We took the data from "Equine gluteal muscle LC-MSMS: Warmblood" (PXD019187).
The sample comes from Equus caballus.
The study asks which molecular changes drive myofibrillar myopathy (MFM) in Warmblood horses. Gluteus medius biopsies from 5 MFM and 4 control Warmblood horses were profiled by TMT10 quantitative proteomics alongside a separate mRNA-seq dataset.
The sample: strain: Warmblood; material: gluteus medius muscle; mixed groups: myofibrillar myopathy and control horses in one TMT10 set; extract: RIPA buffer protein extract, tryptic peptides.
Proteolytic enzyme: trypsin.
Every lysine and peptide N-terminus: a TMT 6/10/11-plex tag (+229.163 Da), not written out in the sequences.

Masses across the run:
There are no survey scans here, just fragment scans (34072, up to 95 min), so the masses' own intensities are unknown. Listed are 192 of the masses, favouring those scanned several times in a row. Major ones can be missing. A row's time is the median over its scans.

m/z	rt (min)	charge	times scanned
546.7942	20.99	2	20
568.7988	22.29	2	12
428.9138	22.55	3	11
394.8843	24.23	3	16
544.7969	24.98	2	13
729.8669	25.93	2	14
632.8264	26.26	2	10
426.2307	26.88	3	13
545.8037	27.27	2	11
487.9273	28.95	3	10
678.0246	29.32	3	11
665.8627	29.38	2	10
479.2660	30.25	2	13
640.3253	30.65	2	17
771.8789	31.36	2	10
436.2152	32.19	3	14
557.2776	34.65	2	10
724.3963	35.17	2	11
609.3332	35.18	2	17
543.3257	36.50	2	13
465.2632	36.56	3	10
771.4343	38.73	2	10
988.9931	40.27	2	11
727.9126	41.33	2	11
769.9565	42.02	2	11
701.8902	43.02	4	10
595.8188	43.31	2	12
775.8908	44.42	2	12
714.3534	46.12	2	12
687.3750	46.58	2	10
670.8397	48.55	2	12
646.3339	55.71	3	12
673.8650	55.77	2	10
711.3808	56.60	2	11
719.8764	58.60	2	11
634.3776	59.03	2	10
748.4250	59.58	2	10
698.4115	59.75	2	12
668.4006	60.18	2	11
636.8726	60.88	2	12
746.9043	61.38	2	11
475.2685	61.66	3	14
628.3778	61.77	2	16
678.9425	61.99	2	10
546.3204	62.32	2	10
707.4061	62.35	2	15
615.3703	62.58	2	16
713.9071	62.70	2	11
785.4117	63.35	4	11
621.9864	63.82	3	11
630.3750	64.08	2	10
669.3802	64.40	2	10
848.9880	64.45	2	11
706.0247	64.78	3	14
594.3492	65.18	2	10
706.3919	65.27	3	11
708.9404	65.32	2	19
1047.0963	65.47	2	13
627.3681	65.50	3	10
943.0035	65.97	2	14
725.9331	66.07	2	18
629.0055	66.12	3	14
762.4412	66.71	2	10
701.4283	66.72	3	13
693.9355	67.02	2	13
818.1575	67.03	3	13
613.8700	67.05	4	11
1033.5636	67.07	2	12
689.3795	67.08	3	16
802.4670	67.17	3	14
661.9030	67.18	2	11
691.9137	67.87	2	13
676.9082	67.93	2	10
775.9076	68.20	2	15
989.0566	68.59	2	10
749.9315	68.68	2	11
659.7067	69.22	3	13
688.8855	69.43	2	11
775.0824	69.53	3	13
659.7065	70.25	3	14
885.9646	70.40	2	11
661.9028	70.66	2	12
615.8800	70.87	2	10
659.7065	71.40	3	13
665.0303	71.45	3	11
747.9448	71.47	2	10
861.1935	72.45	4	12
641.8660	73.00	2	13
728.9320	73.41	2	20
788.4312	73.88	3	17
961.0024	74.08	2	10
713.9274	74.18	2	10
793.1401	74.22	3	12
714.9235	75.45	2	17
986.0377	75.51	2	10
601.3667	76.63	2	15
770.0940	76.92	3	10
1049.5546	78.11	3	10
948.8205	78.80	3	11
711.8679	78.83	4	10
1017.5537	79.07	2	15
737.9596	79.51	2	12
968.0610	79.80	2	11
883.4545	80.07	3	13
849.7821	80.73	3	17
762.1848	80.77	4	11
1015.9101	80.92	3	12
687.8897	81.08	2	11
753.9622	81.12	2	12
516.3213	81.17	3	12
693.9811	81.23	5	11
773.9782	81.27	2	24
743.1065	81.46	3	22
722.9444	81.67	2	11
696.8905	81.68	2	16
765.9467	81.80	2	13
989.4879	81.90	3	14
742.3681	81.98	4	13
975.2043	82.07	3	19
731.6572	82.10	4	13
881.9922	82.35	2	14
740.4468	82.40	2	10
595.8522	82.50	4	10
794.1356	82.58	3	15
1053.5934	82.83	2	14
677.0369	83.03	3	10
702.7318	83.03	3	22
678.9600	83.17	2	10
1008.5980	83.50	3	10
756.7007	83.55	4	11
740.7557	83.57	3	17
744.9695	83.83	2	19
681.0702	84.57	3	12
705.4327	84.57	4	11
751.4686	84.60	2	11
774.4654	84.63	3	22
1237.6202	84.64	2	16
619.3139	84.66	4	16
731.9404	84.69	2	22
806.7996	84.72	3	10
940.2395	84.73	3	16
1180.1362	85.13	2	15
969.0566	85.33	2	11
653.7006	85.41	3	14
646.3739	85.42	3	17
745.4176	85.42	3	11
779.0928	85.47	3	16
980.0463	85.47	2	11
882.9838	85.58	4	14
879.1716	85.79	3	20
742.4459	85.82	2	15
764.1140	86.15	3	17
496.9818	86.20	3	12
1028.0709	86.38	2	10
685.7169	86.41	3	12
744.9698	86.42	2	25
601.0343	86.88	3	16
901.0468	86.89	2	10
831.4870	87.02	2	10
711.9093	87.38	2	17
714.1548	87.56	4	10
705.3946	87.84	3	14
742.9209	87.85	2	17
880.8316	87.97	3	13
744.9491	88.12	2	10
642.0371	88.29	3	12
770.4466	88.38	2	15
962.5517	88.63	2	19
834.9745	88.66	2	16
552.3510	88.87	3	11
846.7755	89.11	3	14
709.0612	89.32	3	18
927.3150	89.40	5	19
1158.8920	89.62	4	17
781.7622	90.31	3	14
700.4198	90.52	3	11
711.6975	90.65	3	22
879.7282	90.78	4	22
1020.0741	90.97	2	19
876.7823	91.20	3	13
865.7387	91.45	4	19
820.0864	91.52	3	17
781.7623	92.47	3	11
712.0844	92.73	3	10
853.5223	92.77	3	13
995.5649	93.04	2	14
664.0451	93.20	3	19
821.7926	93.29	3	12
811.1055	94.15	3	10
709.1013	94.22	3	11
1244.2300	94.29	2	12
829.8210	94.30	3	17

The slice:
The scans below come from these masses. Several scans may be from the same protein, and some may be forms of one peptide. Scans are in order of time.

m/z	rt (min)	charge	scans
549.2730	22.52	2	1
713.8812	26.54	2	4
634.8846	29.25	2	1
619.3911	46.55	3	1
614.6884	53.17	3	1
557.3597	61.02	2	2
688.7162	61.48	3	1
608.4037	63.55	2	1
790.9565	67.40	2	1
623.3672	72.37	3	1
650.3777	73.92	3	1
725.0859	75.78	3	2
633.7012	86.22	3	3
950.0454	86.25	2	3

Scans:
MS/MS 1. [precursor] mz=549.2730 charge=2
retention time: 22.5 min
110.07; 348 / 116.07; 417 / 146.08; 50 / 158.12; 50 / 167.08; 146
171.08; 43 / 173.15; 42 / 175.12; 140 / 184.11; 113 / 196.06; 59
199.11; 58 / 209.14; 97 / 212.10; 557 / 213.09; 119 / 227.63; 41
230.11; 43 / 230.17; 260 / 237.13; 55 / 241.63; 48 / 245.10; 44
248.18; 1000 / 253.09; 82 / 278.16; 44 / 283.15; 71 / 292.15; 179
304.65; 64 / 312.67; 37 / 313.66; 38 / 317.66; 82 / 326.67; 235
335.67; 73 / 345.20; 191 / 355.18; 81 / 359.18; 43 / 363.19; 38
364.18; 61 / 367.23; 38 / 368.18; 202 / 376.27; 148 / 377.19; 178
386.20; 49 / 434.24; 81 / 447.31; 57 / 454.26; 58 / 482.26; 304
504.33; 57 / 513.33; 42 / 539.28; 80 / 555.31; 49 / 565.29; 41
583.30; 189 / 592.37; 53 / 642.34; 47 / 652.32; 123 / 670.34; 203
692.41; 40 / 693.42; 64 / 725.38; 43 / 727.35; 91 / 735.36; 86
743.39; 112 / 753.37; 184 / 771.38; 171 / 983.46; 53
Interpretation: DHTSTPNP
Assignment confidence: 0.99
Explained peaks: [(116.07, "y1"), (230.11, "y2"), (345.20, "b1"), (482.26, "b2"), (583.30, "b3"), (670.34, "b4"), (335.67, "b4++"), (771.38, "b5"), (386.20, "b5++"), (212.10, "y2-H2O"), (213.09, "y2-NH3"), (565.29, "b3-H2O"), (652.32, "b4-H2O"), (326.67, "b4-H2O++"), (753.37, "b5-H2O"), (377.19, "b5-H2O++"), (454.26, "a2"), (555.31, "a3"), (642.34, "a4"), (743.39, "a5"), (110.07, "imm(H)"), (230.17, "tag ion")]

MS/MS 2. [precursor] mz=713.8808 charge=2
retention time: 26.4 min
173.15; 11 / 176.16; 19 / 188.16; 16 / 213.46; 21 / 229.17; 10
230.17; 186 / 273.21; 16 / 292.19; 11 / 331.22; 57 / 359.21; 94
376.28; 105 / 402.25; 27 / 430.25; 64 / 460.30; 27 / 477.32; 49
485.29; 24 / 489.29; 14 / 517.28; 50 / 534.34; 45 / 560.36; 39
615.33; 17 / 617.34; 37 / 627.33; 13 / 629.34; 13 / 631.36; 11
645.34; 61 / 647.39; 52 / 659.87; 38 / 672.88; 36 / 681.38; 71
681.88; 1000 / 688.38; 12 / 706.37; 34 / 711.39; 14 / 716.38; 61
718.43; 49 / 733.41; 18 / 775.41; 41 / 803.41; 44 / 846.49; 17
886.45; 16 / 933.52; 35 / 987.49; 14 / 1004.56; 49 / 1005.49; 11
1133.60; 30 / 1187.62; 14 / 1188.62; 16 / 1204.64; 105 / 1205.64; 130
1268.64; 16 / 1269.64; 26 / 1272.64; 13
Interpretation: EASQASM(ox)TK
Assignment confidence: 0.99
Explained peaks: [(376.28, "y1"), (477.32, "y2"), (711.39, "y4"), (359.21, "b1"), (430.25, "b2"), (517.28, "b3"), (645.34, "b4"), (716.38, "b5"), (803.41, "b6"), (460.30, "y2-NH3"), (560.36, "y3-CH4SO"), (647.39, "y4-CH4SO"), (718.43, "y5-CH4SO"), (846.49, "y6-CH4SO"), (933.52, "y7-CH4SO"), (1004.56, "y8-CH4SO"), (627.33, "b4-H2O"), (886.45, "b7-CH4SO"), (987.49, "b8-CH4SO"), (331.22, "a1"), (402.25, "a2"), (489.29, "a3"), (617.34, "a4"), (688.38, "a5"), (775.41, "a6"), (681.88, "parent-CH4SO++"), (230.17, "tag ion")]

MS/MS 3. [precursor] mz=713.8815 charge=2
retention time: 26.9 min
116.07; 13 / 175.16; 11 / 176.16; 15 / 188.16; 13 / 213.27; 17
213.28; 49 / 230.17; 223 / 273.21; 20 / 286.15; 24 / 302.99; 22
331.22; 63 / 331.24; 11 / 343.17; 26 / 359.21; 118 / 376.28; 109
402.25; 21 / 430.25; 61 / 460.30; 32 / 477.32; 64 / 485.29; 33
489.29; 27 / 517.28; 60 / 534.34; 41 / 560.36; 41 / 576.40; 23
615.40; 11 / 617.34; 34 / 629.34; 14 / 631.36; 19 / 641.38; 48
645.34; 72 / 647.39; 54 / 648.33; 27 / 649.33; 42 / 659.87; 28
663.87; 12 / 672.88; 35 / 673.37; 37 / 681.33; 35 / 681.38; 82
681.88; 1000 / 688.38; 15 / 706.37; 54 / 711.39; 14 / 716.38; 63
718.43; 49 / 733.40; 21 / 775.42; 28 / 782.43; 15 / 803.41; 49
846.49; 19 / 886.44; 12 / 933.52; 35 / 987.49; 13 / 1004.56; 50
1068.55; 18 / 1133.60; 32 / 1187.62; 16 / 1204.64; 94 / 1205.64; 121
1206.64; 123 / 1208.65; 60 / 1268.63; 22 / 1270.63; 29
Same precursor as scan 2. Shared peaks include scan 2's b2, b3, b4, b5, b6, y1, y2 and y4.
Interpretation: EASQASM(ox)TK
Assignment confidence: 0.99
Explained peaks: [(376.28, "y1"), (477.32, "y2"), (711.39, "y4"), (782.43, "y5"), (1068.55, "y8"), (359.21, "b1"), (430.25, "b2"), (517.28, "b3"), (645.34, "b4"), (716.38, "b5"), (803.41, "b6"), (460.30, "y2-NH3"), (560.36, "y3-CH4SO"), (647.39, "y4-CH4SO"), (718.43, "y5-CH4SO"), (846.49, "y6-CH4SO"), (933.52, "y7-CH4SO"), (1004.56, "y8-CH4SO"), (886.44, "b7-CH4SO"), (987.49, "b8-CH4SO"), (331.22, "a1"), (402.25, "a2"), (489.29, "a3"), (617.34, "a4"), (688.38, "a5"), (775.42, "a6"), (681.88, "parent-CH4SO++"), (230.17, "tag ion")]

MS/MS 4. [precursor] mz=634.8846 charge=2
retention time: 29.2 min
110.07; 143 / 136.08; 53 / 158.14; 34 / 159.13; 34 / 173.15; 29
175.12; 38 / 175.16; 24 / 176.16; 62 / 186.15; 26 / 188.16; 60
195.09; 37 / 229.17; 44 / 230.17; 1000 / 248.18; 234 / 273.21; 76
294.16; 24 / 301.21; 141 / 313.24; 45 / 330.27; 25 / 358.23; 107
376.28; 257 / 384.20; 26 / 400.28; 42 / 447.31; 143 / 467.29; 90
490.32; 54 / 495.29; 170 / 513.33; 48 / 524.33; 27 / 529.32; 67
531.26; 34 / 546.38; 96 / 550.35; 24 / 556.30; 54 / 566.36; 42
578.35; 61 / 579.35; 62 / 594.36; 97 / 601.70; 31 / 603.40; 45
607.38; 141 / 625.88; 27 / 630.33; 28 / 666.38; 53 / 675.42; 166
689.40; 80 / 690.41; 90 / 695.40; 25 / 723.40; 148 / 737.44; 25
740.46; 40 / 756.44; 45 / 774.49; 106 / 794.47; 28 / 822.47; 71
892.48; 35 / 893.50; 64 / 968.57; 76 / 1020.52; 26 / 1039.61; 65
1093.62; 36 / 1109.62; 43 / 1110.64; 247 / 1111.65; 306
Interpretation: AGHVEVAK
Assignment confidence: 0.99
Explained peaks: [(376.28, "y1"), (447.31, "y2"), (546.38, "y3"), (675.42, "y4"), (774.49, "y5"), (968.57, "y7"), (301.21, "b1"), (358.23, "b2"), (495.29, "b3"), (594.36, "b4"), (723.40, "b5"), (822.47, "b6"), (893.50, "b7"), (273.21, "a1"), (467.29, "a3"), (566.36, "a4"), (695.40, "a5"), (794.47, "a6"), (625.88, "parent-H2O++"), (294.16, "internal-GHV"), (110.07, "imm(H)"), (230.17, "tag ion")]

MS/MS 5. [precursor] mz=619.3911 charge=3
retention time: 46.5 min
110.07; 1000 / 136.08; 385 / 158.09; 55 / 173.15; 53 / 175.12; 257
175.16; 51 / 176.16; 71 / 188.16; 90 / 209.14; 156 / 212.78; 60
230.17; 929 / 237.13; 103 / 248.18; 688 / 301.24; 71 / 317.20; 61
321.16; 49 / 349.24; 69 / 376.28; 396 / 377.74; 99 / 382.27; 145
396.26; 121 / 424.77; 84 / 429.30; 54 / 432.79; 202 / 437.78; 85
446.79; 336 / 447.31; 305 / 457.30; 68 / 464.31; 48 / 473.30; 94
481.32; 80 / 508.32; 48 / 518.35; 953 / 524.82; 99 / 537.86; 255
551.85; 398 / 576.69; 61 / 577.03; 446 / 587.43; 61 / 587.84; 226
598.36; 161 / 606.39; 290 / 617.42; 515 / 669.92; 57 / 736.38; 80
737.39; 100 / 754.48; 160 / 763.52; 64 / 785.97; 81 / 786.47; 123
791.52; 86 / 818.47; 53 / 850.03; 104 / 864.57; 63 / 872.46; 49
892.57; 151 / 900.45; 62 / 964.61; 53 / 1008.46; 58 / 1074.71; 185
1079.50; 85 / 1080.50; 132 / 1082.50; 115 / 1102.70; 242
Interpretation: KGFTPLHVAAK
Assignment confidence: 0.99
Explained peaks: [(376.28, "y1"), (447.31, "y2"), (518.35, "y3"), (617.42, "y4"), (754.48, "y5"), (377.74, "y5++"), (964.61, "y7"), (587.43, "b1"), (791.52, "b3"), (396.26, "b3++"), (892.57, "b4"), (446.79, "b4++"), (1102.70, "b6"), (551.85, "b6++"), (669.92, "b8++"), (429.30, "y2-H2O"), (524.82, "y8-NH3++"), (598.36, "y9-NH3++"), (437.78, "b4-H2O++"), (763.52, "a3"), (864.57, "a4"), (1074.71, "a6"), (209.14, "internal-HV-CO"), (237.13, "internal-HV"), (110.07, "imm(H)"), (230.17, "tag ion")]

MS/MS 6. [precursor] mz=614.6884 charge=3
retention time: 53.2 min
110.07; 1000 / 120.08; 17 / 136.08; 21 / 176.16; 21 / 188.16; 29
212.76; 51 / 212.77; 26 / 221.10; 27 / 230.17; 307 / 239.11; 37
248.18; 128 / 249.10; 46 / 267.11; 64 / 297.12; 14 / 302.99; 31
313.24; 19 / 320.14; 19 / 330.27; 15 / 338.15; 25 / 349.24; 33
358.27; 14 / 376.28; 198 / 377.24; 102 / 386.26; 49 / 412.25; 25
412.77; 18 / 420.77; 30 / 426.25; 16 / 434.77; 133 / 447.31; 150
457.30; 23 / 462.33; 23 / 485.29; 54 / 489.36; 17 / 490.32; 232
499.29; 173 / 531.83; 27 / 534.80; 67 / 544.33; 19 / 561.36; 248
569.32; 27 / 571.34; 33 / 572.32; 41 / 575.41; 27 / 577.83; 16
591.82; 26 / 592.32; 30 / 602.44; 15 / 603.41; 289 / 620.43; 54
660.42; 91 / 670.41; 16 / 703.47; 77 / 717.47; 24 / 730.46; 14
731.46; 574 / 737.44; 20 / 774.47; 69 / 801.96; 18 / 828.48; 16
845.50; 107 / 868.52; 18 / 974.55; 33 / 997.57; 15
Interpretation: FLLQHEANVNAK
Assignment confidence: 0.99
Explained peaks: [(376.28, "y1"), (447.31, "y2"), (561.36, "y3"), (660.42, "y4"), (774.47, "y5"), (845.50, "y6"), (974.55, "y7"), (377.24, "b1"), (490.32, "b2"), (603.41, "b3"), (731.46, "b4"), (868.52, "b5"), (434.77, "b5++"), (997.57, "b6"), (499.29, "b6++"), (534.80, "b7++"), (591.82, "b8++"), (358.27, "y1-H2O"), (544.33, "y3-NH3"), (828.48, "y6-NH3"), (426.25, "b5-NH3++"), (349.24, "a1"), (462.33, "a2"), (575.41, "a3"), (703.47, "a4"), (239.11, "internal-HE-CO"), (249.10, "internal-HE-H2O"), (267.11, "internal-HE"), (320.14, "internal-HEA-H2O"), (338.15, "internal-HEA"), (110.07, "imm(H)"), (120.08, "imm(F)"), (230.17, "tag ion"), (592.32, "b8++ 13C")]

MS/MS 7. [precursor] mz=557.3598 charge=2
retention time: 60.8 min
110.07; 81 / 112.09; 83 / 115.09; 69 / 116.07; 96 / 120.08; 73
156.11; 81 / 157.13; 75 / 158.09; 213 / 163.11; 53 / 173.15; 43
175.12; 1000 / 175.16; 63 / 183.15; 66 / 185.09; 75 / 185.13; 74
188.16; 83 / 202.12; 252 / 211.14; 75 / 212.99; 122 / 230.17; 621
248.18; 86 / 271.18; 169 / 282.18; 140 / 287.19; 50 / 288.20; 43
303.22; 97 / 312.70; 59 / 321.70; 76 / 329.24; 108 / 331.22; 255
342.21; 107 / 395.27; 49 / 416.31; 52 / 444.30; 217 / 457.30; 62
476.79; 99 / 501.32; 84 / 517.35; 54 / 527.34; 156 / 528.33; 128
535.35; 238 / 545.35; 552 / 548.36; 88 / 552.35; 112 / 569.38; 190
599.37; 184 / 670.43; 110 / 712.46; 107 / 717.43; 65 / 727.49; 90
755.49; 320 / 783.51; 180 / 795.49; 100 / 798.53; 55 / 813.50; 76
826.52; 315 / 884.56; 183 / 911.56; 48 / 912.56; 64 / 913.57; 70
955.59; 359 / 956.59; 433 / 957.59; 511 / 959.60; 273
Interpretation: TLTPLALR
Assignment confidence: 0.99
Explained peaks: [(175.12, "y1"), (288.20, "y2"), (569.38, "y5"), (670.43, "y6"), (783.51, "y7"), (331.22, "b1"), (444.30, "b2"), (545.35, "b3"), (755.49, "b5"), (826.52, "b6"), (158.09, "y1-NH3"), (271.18, "y2-NH3"), (342.21, "y3-NH3"), (552.35, "y5-NH3"), (527.34, "b3-H2O"), (303.22, "a1"), (416.31, "a2"), (517.35, "a3"), (727.49, "a5"), (798.53, "a6"), (548.36, "parent-H2O++"), (157.13, "internal-LA-CO"), (183.15, "internal-PL-CO"), (185.13, "internal-LA"), (211.14, "internal-PL"), (282.18, "internal-PLA"), (395.27, "internal-PLAL"), (112.09, "imm(R-NH3)"), (230.17, "tag ion")]

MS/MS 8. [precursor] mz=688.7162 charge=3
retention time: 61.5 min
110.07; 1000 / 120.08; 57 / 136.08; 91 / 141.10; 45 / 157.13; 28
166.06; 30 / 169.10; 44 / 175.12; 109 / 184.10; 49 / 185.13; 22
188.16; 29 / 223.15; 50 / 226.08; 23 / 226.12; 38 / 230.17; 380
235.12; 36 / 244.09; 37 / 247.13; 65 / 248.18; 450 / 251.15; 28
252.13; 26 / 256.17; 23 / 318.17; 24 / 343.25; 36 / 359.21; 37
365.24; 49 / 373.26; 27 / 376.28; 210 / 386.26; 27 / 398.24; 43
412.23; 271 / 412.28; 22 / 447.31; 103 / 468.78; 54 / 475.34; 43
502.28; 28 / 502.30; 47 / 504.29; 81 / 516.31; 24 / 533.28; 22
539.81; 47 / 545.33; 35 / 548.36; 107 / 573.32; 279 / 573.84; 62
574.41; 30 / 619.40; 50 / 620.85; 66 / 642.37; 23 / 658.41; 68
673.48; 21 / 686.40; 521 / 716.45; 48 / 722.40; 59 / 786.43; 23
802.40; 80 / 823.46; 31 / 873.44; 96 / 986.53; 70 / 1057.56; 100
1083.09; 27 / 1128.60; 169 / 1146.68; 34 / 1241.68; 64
Interpretation: GNTALHIAALAGQDEVVR
Assignment confidence: 0.99
Explained peaks: [(175.12, "y1"), (373.26, "y3"), (502.30, "y4"), (802.40, "y7"), (873.44, "y8"), (986.53, "y9"), (1057.56, "y10"), (1128.60, "y11"), (1241.68, "y12"), (502.28, "b3"), (573.32, "b4"), (686.40, "b5"), (823.46, "b6"), (412.23, "b6++"), (468.78, "b7++"), (504.29, "b8++"), (539.81, "b9++"), (545.33, "a4"), (658.41, "a5"), (157.13, "internal-AL-CO"), (185.13, "internal-AL"), (223.15, "internal-LH-CO"), (244.09, "internal-QD"), (251.15, "internal-LH"), (256.17, "internal-IAA"), (110.07, "imm(H)"), (230.17, "tag ion")]

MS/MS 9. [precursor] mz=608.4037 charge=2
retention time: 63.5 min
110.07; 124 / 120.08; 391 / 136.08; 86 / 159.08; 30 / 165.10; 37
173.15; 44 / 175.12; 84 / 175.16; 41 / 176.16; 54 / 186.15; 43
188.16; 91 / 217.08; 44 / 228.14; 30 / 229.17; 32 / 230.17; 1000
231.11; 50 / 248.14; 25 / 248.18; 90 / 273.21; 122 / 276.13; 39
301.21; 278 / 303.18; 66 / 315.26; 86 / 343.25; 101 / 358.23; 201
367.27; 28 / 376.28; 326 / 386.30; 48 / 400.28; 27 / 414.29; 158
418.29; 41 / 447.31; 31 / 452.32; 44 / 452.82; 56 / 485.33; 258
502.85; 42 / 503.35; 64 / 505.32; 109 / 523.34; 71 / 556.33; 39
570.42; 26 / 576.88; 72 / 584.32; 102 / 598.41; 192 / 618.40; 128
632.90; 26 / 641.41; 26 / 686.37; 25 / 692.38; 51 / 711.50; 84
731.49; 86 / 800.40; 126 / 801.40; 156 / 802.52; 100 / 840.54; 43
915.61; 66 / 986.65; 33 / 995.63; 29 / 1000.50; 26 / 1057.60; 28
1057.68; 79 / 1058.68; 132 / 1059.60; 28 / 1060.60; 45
Interpretation: ALAIIEK
Assignment confidence: 0.50
Next best: ALALLEK (0.50)
Leucine and isoleucine cannot be told apart here.
Explained peaks for the first candidate: [(376.28, "y1"), (505.32, "y2"), (618.40, "y3"), (731.49, "y4"), (802.52, "y5"), (915.61, "y6"), (301.21, "b1"), (414.29, "b2"), (485.33, "b3"), (598.41, "b4"), (711.50, "b5"), (840.54, "b6"), (273.21, "a1"), (386.30, "a2"), (570.42, "a4"), (230.17, "tag ion")]

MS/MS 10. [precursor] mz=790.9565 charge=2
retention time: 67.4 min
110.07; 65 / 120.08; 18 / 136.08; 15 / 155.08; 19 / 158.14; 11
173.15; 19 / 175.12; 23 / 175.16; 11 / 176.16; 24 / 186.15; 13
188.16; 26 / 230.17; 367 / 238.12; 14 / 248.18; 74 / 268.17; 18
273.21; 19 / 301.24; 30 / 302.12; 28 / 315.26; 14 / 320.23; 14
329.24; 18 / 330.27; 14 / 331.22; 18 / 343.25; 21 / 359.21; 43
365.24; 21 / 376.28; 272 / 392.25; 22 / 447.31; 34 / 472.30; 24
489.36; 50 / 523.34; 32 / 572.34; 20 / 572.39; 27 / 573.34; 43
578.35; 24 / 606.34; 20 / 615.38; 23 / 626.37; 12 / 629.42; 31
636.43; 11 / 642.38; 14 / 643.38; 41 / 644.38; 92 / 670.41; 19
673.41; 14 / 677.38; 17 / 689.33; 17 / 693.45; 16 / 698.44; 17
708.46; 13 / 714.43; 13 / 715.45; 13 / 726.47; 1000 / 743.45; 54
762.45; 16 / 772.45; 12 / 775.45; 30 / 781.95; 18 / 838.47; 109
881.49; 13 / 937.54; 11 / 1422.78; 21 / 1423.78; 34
Interpretation: ELTAVPYMAK
Assignment confidence: 0.99
Explained peaks: [(376.28, "y1"), (447.31, "y2"), (578.35, "y3"), (838.47, "y5"), (937.54, "y6"), (359.21, "b1"), (472.30, "b2"), (573.34, "b3"), (644.38, "b4"), (743.45, "b5"), (626.37, "b4-H2O"), (331.22, "a1"), (715.45, "a5"), (781.95, "parent-H2O++"), (268.17, "internal-AVP"), (136.08, "imm(Y)"), (230.17, "tag ion")]

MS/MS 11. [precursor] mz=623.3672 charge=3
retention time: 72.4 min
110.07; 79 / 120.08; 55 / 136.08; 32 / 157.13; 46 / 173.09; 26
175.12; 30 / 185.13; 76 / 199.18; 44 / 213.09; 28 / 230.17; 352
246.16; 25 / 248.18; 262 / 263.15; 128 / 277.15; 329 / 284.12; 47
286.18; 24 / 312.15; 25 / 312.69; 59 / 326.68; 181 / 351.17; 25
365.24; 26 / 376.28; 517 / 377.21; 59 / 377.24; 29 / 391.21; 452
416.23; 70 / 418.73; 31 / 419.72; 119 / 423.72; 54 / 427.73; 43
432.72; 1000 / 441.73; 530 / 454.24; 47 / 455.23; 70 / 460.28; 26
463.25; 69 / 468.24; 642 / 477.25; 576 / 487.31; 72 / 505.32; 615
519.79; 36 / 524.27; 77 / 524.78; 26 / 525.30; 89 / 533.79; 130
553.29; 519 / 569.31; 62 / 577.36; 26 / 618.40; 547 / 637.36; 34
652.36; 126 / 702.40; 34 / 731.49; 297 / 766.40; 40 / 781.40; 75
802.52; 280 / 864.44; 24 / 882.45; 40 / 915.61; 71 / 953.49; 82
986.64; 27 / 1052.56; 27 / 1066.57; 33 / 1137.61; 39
Interpretation: EGHVETALALLEK
Assignment confidence: 0.99
Explained peaks: [(376.28, "y1"), (505.32, "y2"), (618.40, "y3"), (731.49, "y4"), (802.52, "y5"), (915.61, "y6"), (986.64, "y7"), (416.23, "b2"), (553.29, "b3"), (277.15, "b3++"), (652.36, "b4"), (326.68, "b4++"), (781.40, "b5"), (391.21, "b5++"), (882.45, "b6"), (441.73, "b6++"), (953.49, "b7"), (477.25, "b7++"), (1066.57, "b8"), (533.79, "b8++"), (1137.61, "b9"), (569.31, "b9++"), (487.31, "y2-H2O"), (864.44, "b6-H2O"), (432.72, "b6-H2O++"), (468.24, "b7-H2O++"), (524.78, "b8-H2O++"), (525.30, "a3"), (157.13, "internal-AL-CO"), (173.09, "internal-TA"), (185.13, "internal-AL"), (286.18, "internal-TAL"), (110.07, "imm(H)"), (230.17, "tag ion")]

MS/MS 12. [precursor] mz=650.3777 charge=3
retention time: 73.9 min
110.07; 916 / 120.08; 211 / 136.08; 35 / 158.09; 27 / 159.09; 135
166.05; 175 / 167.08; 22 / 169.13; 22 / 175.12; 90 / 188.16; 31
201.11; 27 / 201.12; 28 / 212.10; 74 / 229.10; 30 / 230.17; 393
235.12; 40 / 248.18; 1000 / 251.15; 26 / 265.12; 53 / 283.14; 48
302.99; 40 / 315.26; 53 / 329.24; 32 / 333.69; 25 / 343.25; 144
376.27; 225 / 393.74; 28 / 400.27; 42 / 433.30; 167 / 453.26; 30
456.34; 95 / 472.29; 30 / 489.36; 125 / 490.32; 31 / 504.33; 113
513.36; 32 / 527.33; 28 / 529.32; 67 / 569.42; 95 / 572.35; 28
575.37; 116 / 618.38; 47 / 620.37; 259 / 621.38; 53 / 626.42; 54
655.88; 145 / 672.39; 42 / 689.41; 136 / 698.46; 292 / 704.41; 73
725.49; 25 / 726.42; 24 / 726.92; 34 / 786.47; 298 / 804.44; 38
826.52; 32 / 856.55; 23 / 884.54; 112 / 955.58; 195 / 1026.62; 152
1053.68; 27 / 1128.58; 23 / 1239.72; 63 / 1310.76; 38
Interpretation: LLLEWAAHPNAAGK
Assignment confidence: 0.99
Explained peaks: [(376.27, "y1"), (433.30, "y2"), (504.33, "y3"), (575.37, "y4"), (689.41, "y5"), (786.47, "y6"), (393.74, "y6++"), (343.25, "b1"), (456.34, "b2"), (569.42, "b3"), (698.46, "b4"), (884.54, "b5"), (955.58, "b6"), (1026.62, "b7"), (672.39, "y5-NH3"), (315.26, "a1"), (856.55, "a5"), (212.10, "internal-PN"), (235.12, "internal-HP"), (283.14, "internal-PNA"), (110.07, "imm(H)"), (159.09, "imm(W)"), (230.17, "tag ion")]

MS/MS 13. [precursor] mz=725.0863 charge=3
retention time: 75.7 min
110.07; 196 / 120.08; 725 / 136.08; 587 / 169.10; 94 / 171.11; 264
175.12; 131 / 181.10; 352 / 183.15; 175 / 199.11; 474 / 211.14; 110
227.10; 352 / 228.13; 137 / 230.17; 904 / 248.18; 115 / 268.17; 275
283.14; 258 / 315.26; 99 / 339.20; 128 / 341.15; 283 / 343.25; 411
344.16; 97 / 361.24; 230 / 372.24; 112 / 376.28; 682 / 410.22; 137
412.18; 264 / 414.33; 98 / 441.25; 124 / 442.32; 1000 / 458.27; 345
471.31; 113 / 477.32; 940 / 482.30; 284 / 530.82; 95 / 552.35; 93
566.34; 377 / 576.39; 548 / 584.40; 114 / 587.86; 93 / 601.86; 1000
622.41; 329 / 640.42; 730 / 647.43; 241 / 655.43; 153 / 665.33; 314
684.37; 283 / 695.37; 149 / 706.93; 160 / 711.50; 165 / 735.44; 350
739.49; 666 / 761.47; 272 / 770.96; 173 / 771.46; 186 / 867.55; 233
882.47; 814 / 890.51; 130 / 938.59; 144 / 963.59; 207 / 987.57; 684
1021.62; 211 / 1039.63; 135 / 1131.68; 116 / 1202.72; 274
Interpretation: LVPTVQATFPENAVTK
Assignment confidence: 0.99
Explained peaks: [(376.28, "y1"), (477.32, "y2"), (576.39, "y3"), (647.43, "y4"), (761.47, "y5"), (890.51, "y6"), (987.57, "y7"), (343.25, "b1"), (442.32, "b2"), (640.42, "b4"), (739.49, "b5"), (867.55, "b6"), (938.59, "b7"), (1039.63, "b8"), (622.41, "b4-H2O"), (1021.62, "b8-H2O"), (315.26, "a1"), (414.33, "a2"), (711.50, "a5"), (171.11, "internal-AV"), (181.10, "internal-PT-H2O"), (199.11, "internal-PT"), (227.10, "internal-PE"), (228.13, "internal-VQ"), (341.15, "internal-PEN"), (412.18, "internal-PENA"), (120.08, "imm(F)"), (230.17, "tag ion")]

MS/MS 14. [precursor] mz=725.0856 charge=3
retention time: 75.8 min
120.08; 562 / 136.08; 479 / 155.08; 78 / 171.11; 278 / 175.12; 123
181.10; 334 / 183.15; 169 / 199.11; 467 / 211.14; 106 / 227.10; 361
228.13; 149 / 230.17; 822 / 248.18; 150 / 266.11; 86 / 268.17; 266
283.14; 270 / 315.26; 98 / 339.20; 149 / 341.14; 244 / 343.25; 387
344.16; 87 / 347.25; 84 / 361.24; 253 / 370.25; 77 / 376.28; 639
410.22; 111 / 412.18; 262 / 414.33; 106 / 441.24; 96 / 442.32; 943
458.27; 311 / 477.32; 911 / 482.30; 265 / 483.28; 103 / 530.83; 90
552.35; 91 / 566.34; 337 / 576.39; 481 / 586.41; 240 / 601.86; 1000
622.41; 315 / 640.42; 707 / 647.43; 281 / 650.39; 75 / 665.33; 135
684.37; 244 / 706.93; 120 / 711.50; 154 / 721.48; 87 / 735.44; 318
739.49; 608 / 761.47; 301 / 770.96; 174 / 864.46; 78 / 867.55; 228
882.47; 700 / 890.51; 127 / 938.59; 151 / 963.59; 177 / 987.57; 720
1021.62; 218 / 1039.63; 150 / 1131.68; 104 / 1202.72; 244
Same precursor as scan 13 and at about the same time. Shared peaks include that scan's b8, y1, y2, y3, y4, y5, y6 and y7.
Interpretation: LVPTVQATFPENAVTK
Assignment confidence: 0.99
Explained peaks: [(376.28, "y1"), (477.32, "y2"), (576.39, "y3"), (647.43, "y4"), (761.47, "y5"), (890.51, "y6"), (987.57, "y7"), (343.25, "b1"), (442.32, "b2"), (640.42, "b4"), (739.49, "b5"), (867.55, "b6"), (938.59, "b7"), (1039.63, "b8"), (622.41, "b4-H2O"), (721.48, "b5-H2O"), (1021.62, "b8-H2O"), (315.26, "a1"), (414.33, "a2"), (711.50, "a5"), (171.11, "internal-AV"), (181.10, "internal-PT-H2O"), (199.11, "internal-PT"), (227.10, "internal-PE"), (228.13, "internal-VQ"), (341.14, "internal-PEN"), (412.18, "internal-PENA"), (120.08, "imm(F)"), (230.17, "tag ion")]

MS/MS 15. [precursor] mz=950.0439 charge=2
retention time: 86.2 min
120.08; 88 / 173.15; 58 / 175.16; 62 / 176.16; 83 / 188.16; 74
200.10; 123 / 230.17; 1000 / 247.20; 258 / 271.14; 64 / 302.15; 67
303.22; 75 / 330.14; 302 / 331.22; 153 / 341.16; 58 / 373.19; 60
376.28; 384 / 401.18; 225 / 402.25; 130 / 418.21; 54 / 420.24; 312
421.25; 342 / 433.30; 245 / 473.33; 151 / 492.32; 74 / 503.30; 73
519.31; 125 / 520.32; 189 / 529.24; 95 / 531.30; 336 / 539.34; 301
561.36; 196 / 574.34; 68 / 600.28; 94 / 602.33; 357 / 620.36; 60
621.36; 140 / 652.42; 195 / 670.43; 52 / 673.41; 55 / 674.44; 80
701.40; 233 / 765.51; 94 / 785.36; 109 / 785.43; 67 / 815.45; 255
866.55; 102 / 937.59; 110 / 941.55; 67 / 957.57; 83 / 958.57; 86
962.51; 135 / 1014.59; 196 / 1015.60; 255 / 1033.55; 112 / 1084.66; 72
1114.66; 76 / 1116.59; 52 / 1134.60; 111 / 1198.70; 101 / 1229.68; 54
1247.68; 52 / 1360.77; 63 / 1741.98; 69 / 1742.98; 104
Interpretation: TAEAVNFATLLYK
Assignment confidence: 0.99
Explained peaks: [(376.28, "y1"), (539.34, "y2"), (652.42, "y3"), (765.51, "y4"), (866.55, "y5"), (937.59, "y6"), (1084.66, "y7"), (1198.70, "y8"), (331.22, "b1"), (402.25, "b2"), (531.30, "b3"), (602.33, "b4"), (701.40, "b5"), (815.45, "b6"), (962.51, "b7"), (1033.55, "b8"), (1134.60, "b9"), (1247.68, "b10"), (1360.77, "b11"), (1116.59, "b9-H2O"), (1229.68, "b10-H2O"), (303.22, "a1"), (503.30, "a3"), (574.34, "a4"), (673.41, "a5"), (120.08, "imm(F)"), (230.17, "tag ion")]

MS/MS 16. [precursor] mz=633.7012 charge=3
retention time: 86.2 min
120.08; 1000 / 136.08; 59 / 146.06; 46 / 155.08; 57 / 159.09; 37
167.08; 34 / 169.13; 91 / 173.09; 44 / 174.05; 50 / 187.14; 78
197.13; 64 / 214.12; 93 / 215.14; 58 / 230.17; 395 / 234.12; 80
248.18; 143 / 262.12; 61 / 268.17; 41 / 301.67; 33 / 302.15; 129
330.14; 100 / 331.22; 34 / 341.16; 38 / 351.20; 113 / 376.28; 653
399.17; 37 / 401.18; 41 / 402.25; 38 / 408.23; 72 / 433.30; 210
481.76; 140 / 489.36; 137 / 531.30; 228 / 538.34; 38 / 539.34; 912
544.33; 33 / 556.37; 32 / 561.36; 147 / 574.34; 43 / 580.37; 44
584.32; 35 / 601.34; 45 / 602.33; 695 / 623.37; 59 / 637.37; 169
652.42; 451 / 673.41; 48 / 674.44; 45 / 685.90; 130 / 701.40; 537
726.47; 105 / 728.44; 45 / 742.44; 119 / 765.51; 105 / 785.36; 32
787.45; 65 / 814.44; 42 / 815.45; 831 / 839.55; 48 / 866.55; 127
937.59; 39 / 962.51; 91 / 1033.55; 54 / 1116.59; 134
The same neutral mass as scan 15, at another charge and at about the same time. The peaks in common include scan 15's b7, b8, y1, y2, y3, y4, y5 and y6.
Interpretation: TAEAVNFATLLYK
Assignment confidence: 0.99
Explained peaks: [(376.28, "y1"), (539.34, "y2"), (652.42, "y3"), (765.51, "y4"), (866.55, "y5"), (937.59, "y6"), (331.22, "b1"), (402.25, "b2"), (531.30, "b3"), (602.33, "b4"), (701.40, "b5"), (815.45, "b6"), (962.51, "b7"), (1033.55, "b8"), (584.32, "b4-H2O"), (1116.59, "b9-H2O"), (574.34, "a4"), (673.41, "a5"), (787.45, "a6"), (155.08, "internal-AT-H2O"), (173.09, "internal-AT"), (187.14, "internal-TL-CO"), (197.13, "internal-TL-H2O"), (214.12, "internal-VN"), (215.14, "internal-TL"), (234.12, "internal-NF-CO"), (262.12, "internal-NF"), (120.08, "imm(F)"), (136.08, "imm(Y)"), (230.17, "tag ion")]

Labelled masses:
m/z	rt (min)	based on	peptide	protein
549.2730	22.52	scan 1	DHTSTPNP	ANK1
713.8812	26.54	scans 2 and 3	EASQASM(ox)TK	ANK1
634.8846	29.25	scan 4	AGHVEVAK	ANK1
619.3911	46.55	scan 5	KGFTPLHVAAK	ANK1
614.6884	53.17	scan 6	FLLQHEANVNAK	ANK1
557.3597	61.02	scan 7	TLTPLALR	ANK1
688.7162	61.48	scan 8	GNTALHIAALAGQDEVVR	ANK1
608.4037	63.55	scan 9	ALAIIEK (I or L uncertain)	ANK1
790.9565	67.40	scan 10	ELTAVPYMAK	ANK1
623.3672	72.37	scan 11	EGHVETALALLEK	ANK1
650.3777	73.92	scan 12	LLLEWAAHPNAAGK	ANK1
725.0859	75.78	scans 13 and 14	LVPTVQATFPENAVTK	ANK1
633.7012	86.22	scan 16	TAEAVNFATLLYK	ANK1
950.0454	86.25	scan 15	TAEAVNFATLLYK	ANK1

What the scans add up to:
- Scans 1, 2, 3, 4, 5, 6, 7, 8, 9, 10, 11, 12, 13, 14, 15 and 16: 13 peptides of Ankyrin 1 (ANK1, A0A3Q2H0D3). These scans cover residues 111-128, 447-454, 513-545, 554-567, 719-730, 1087-1102, 1219-1241, 1378-1385 and 1874-1881 of its 1881 residues.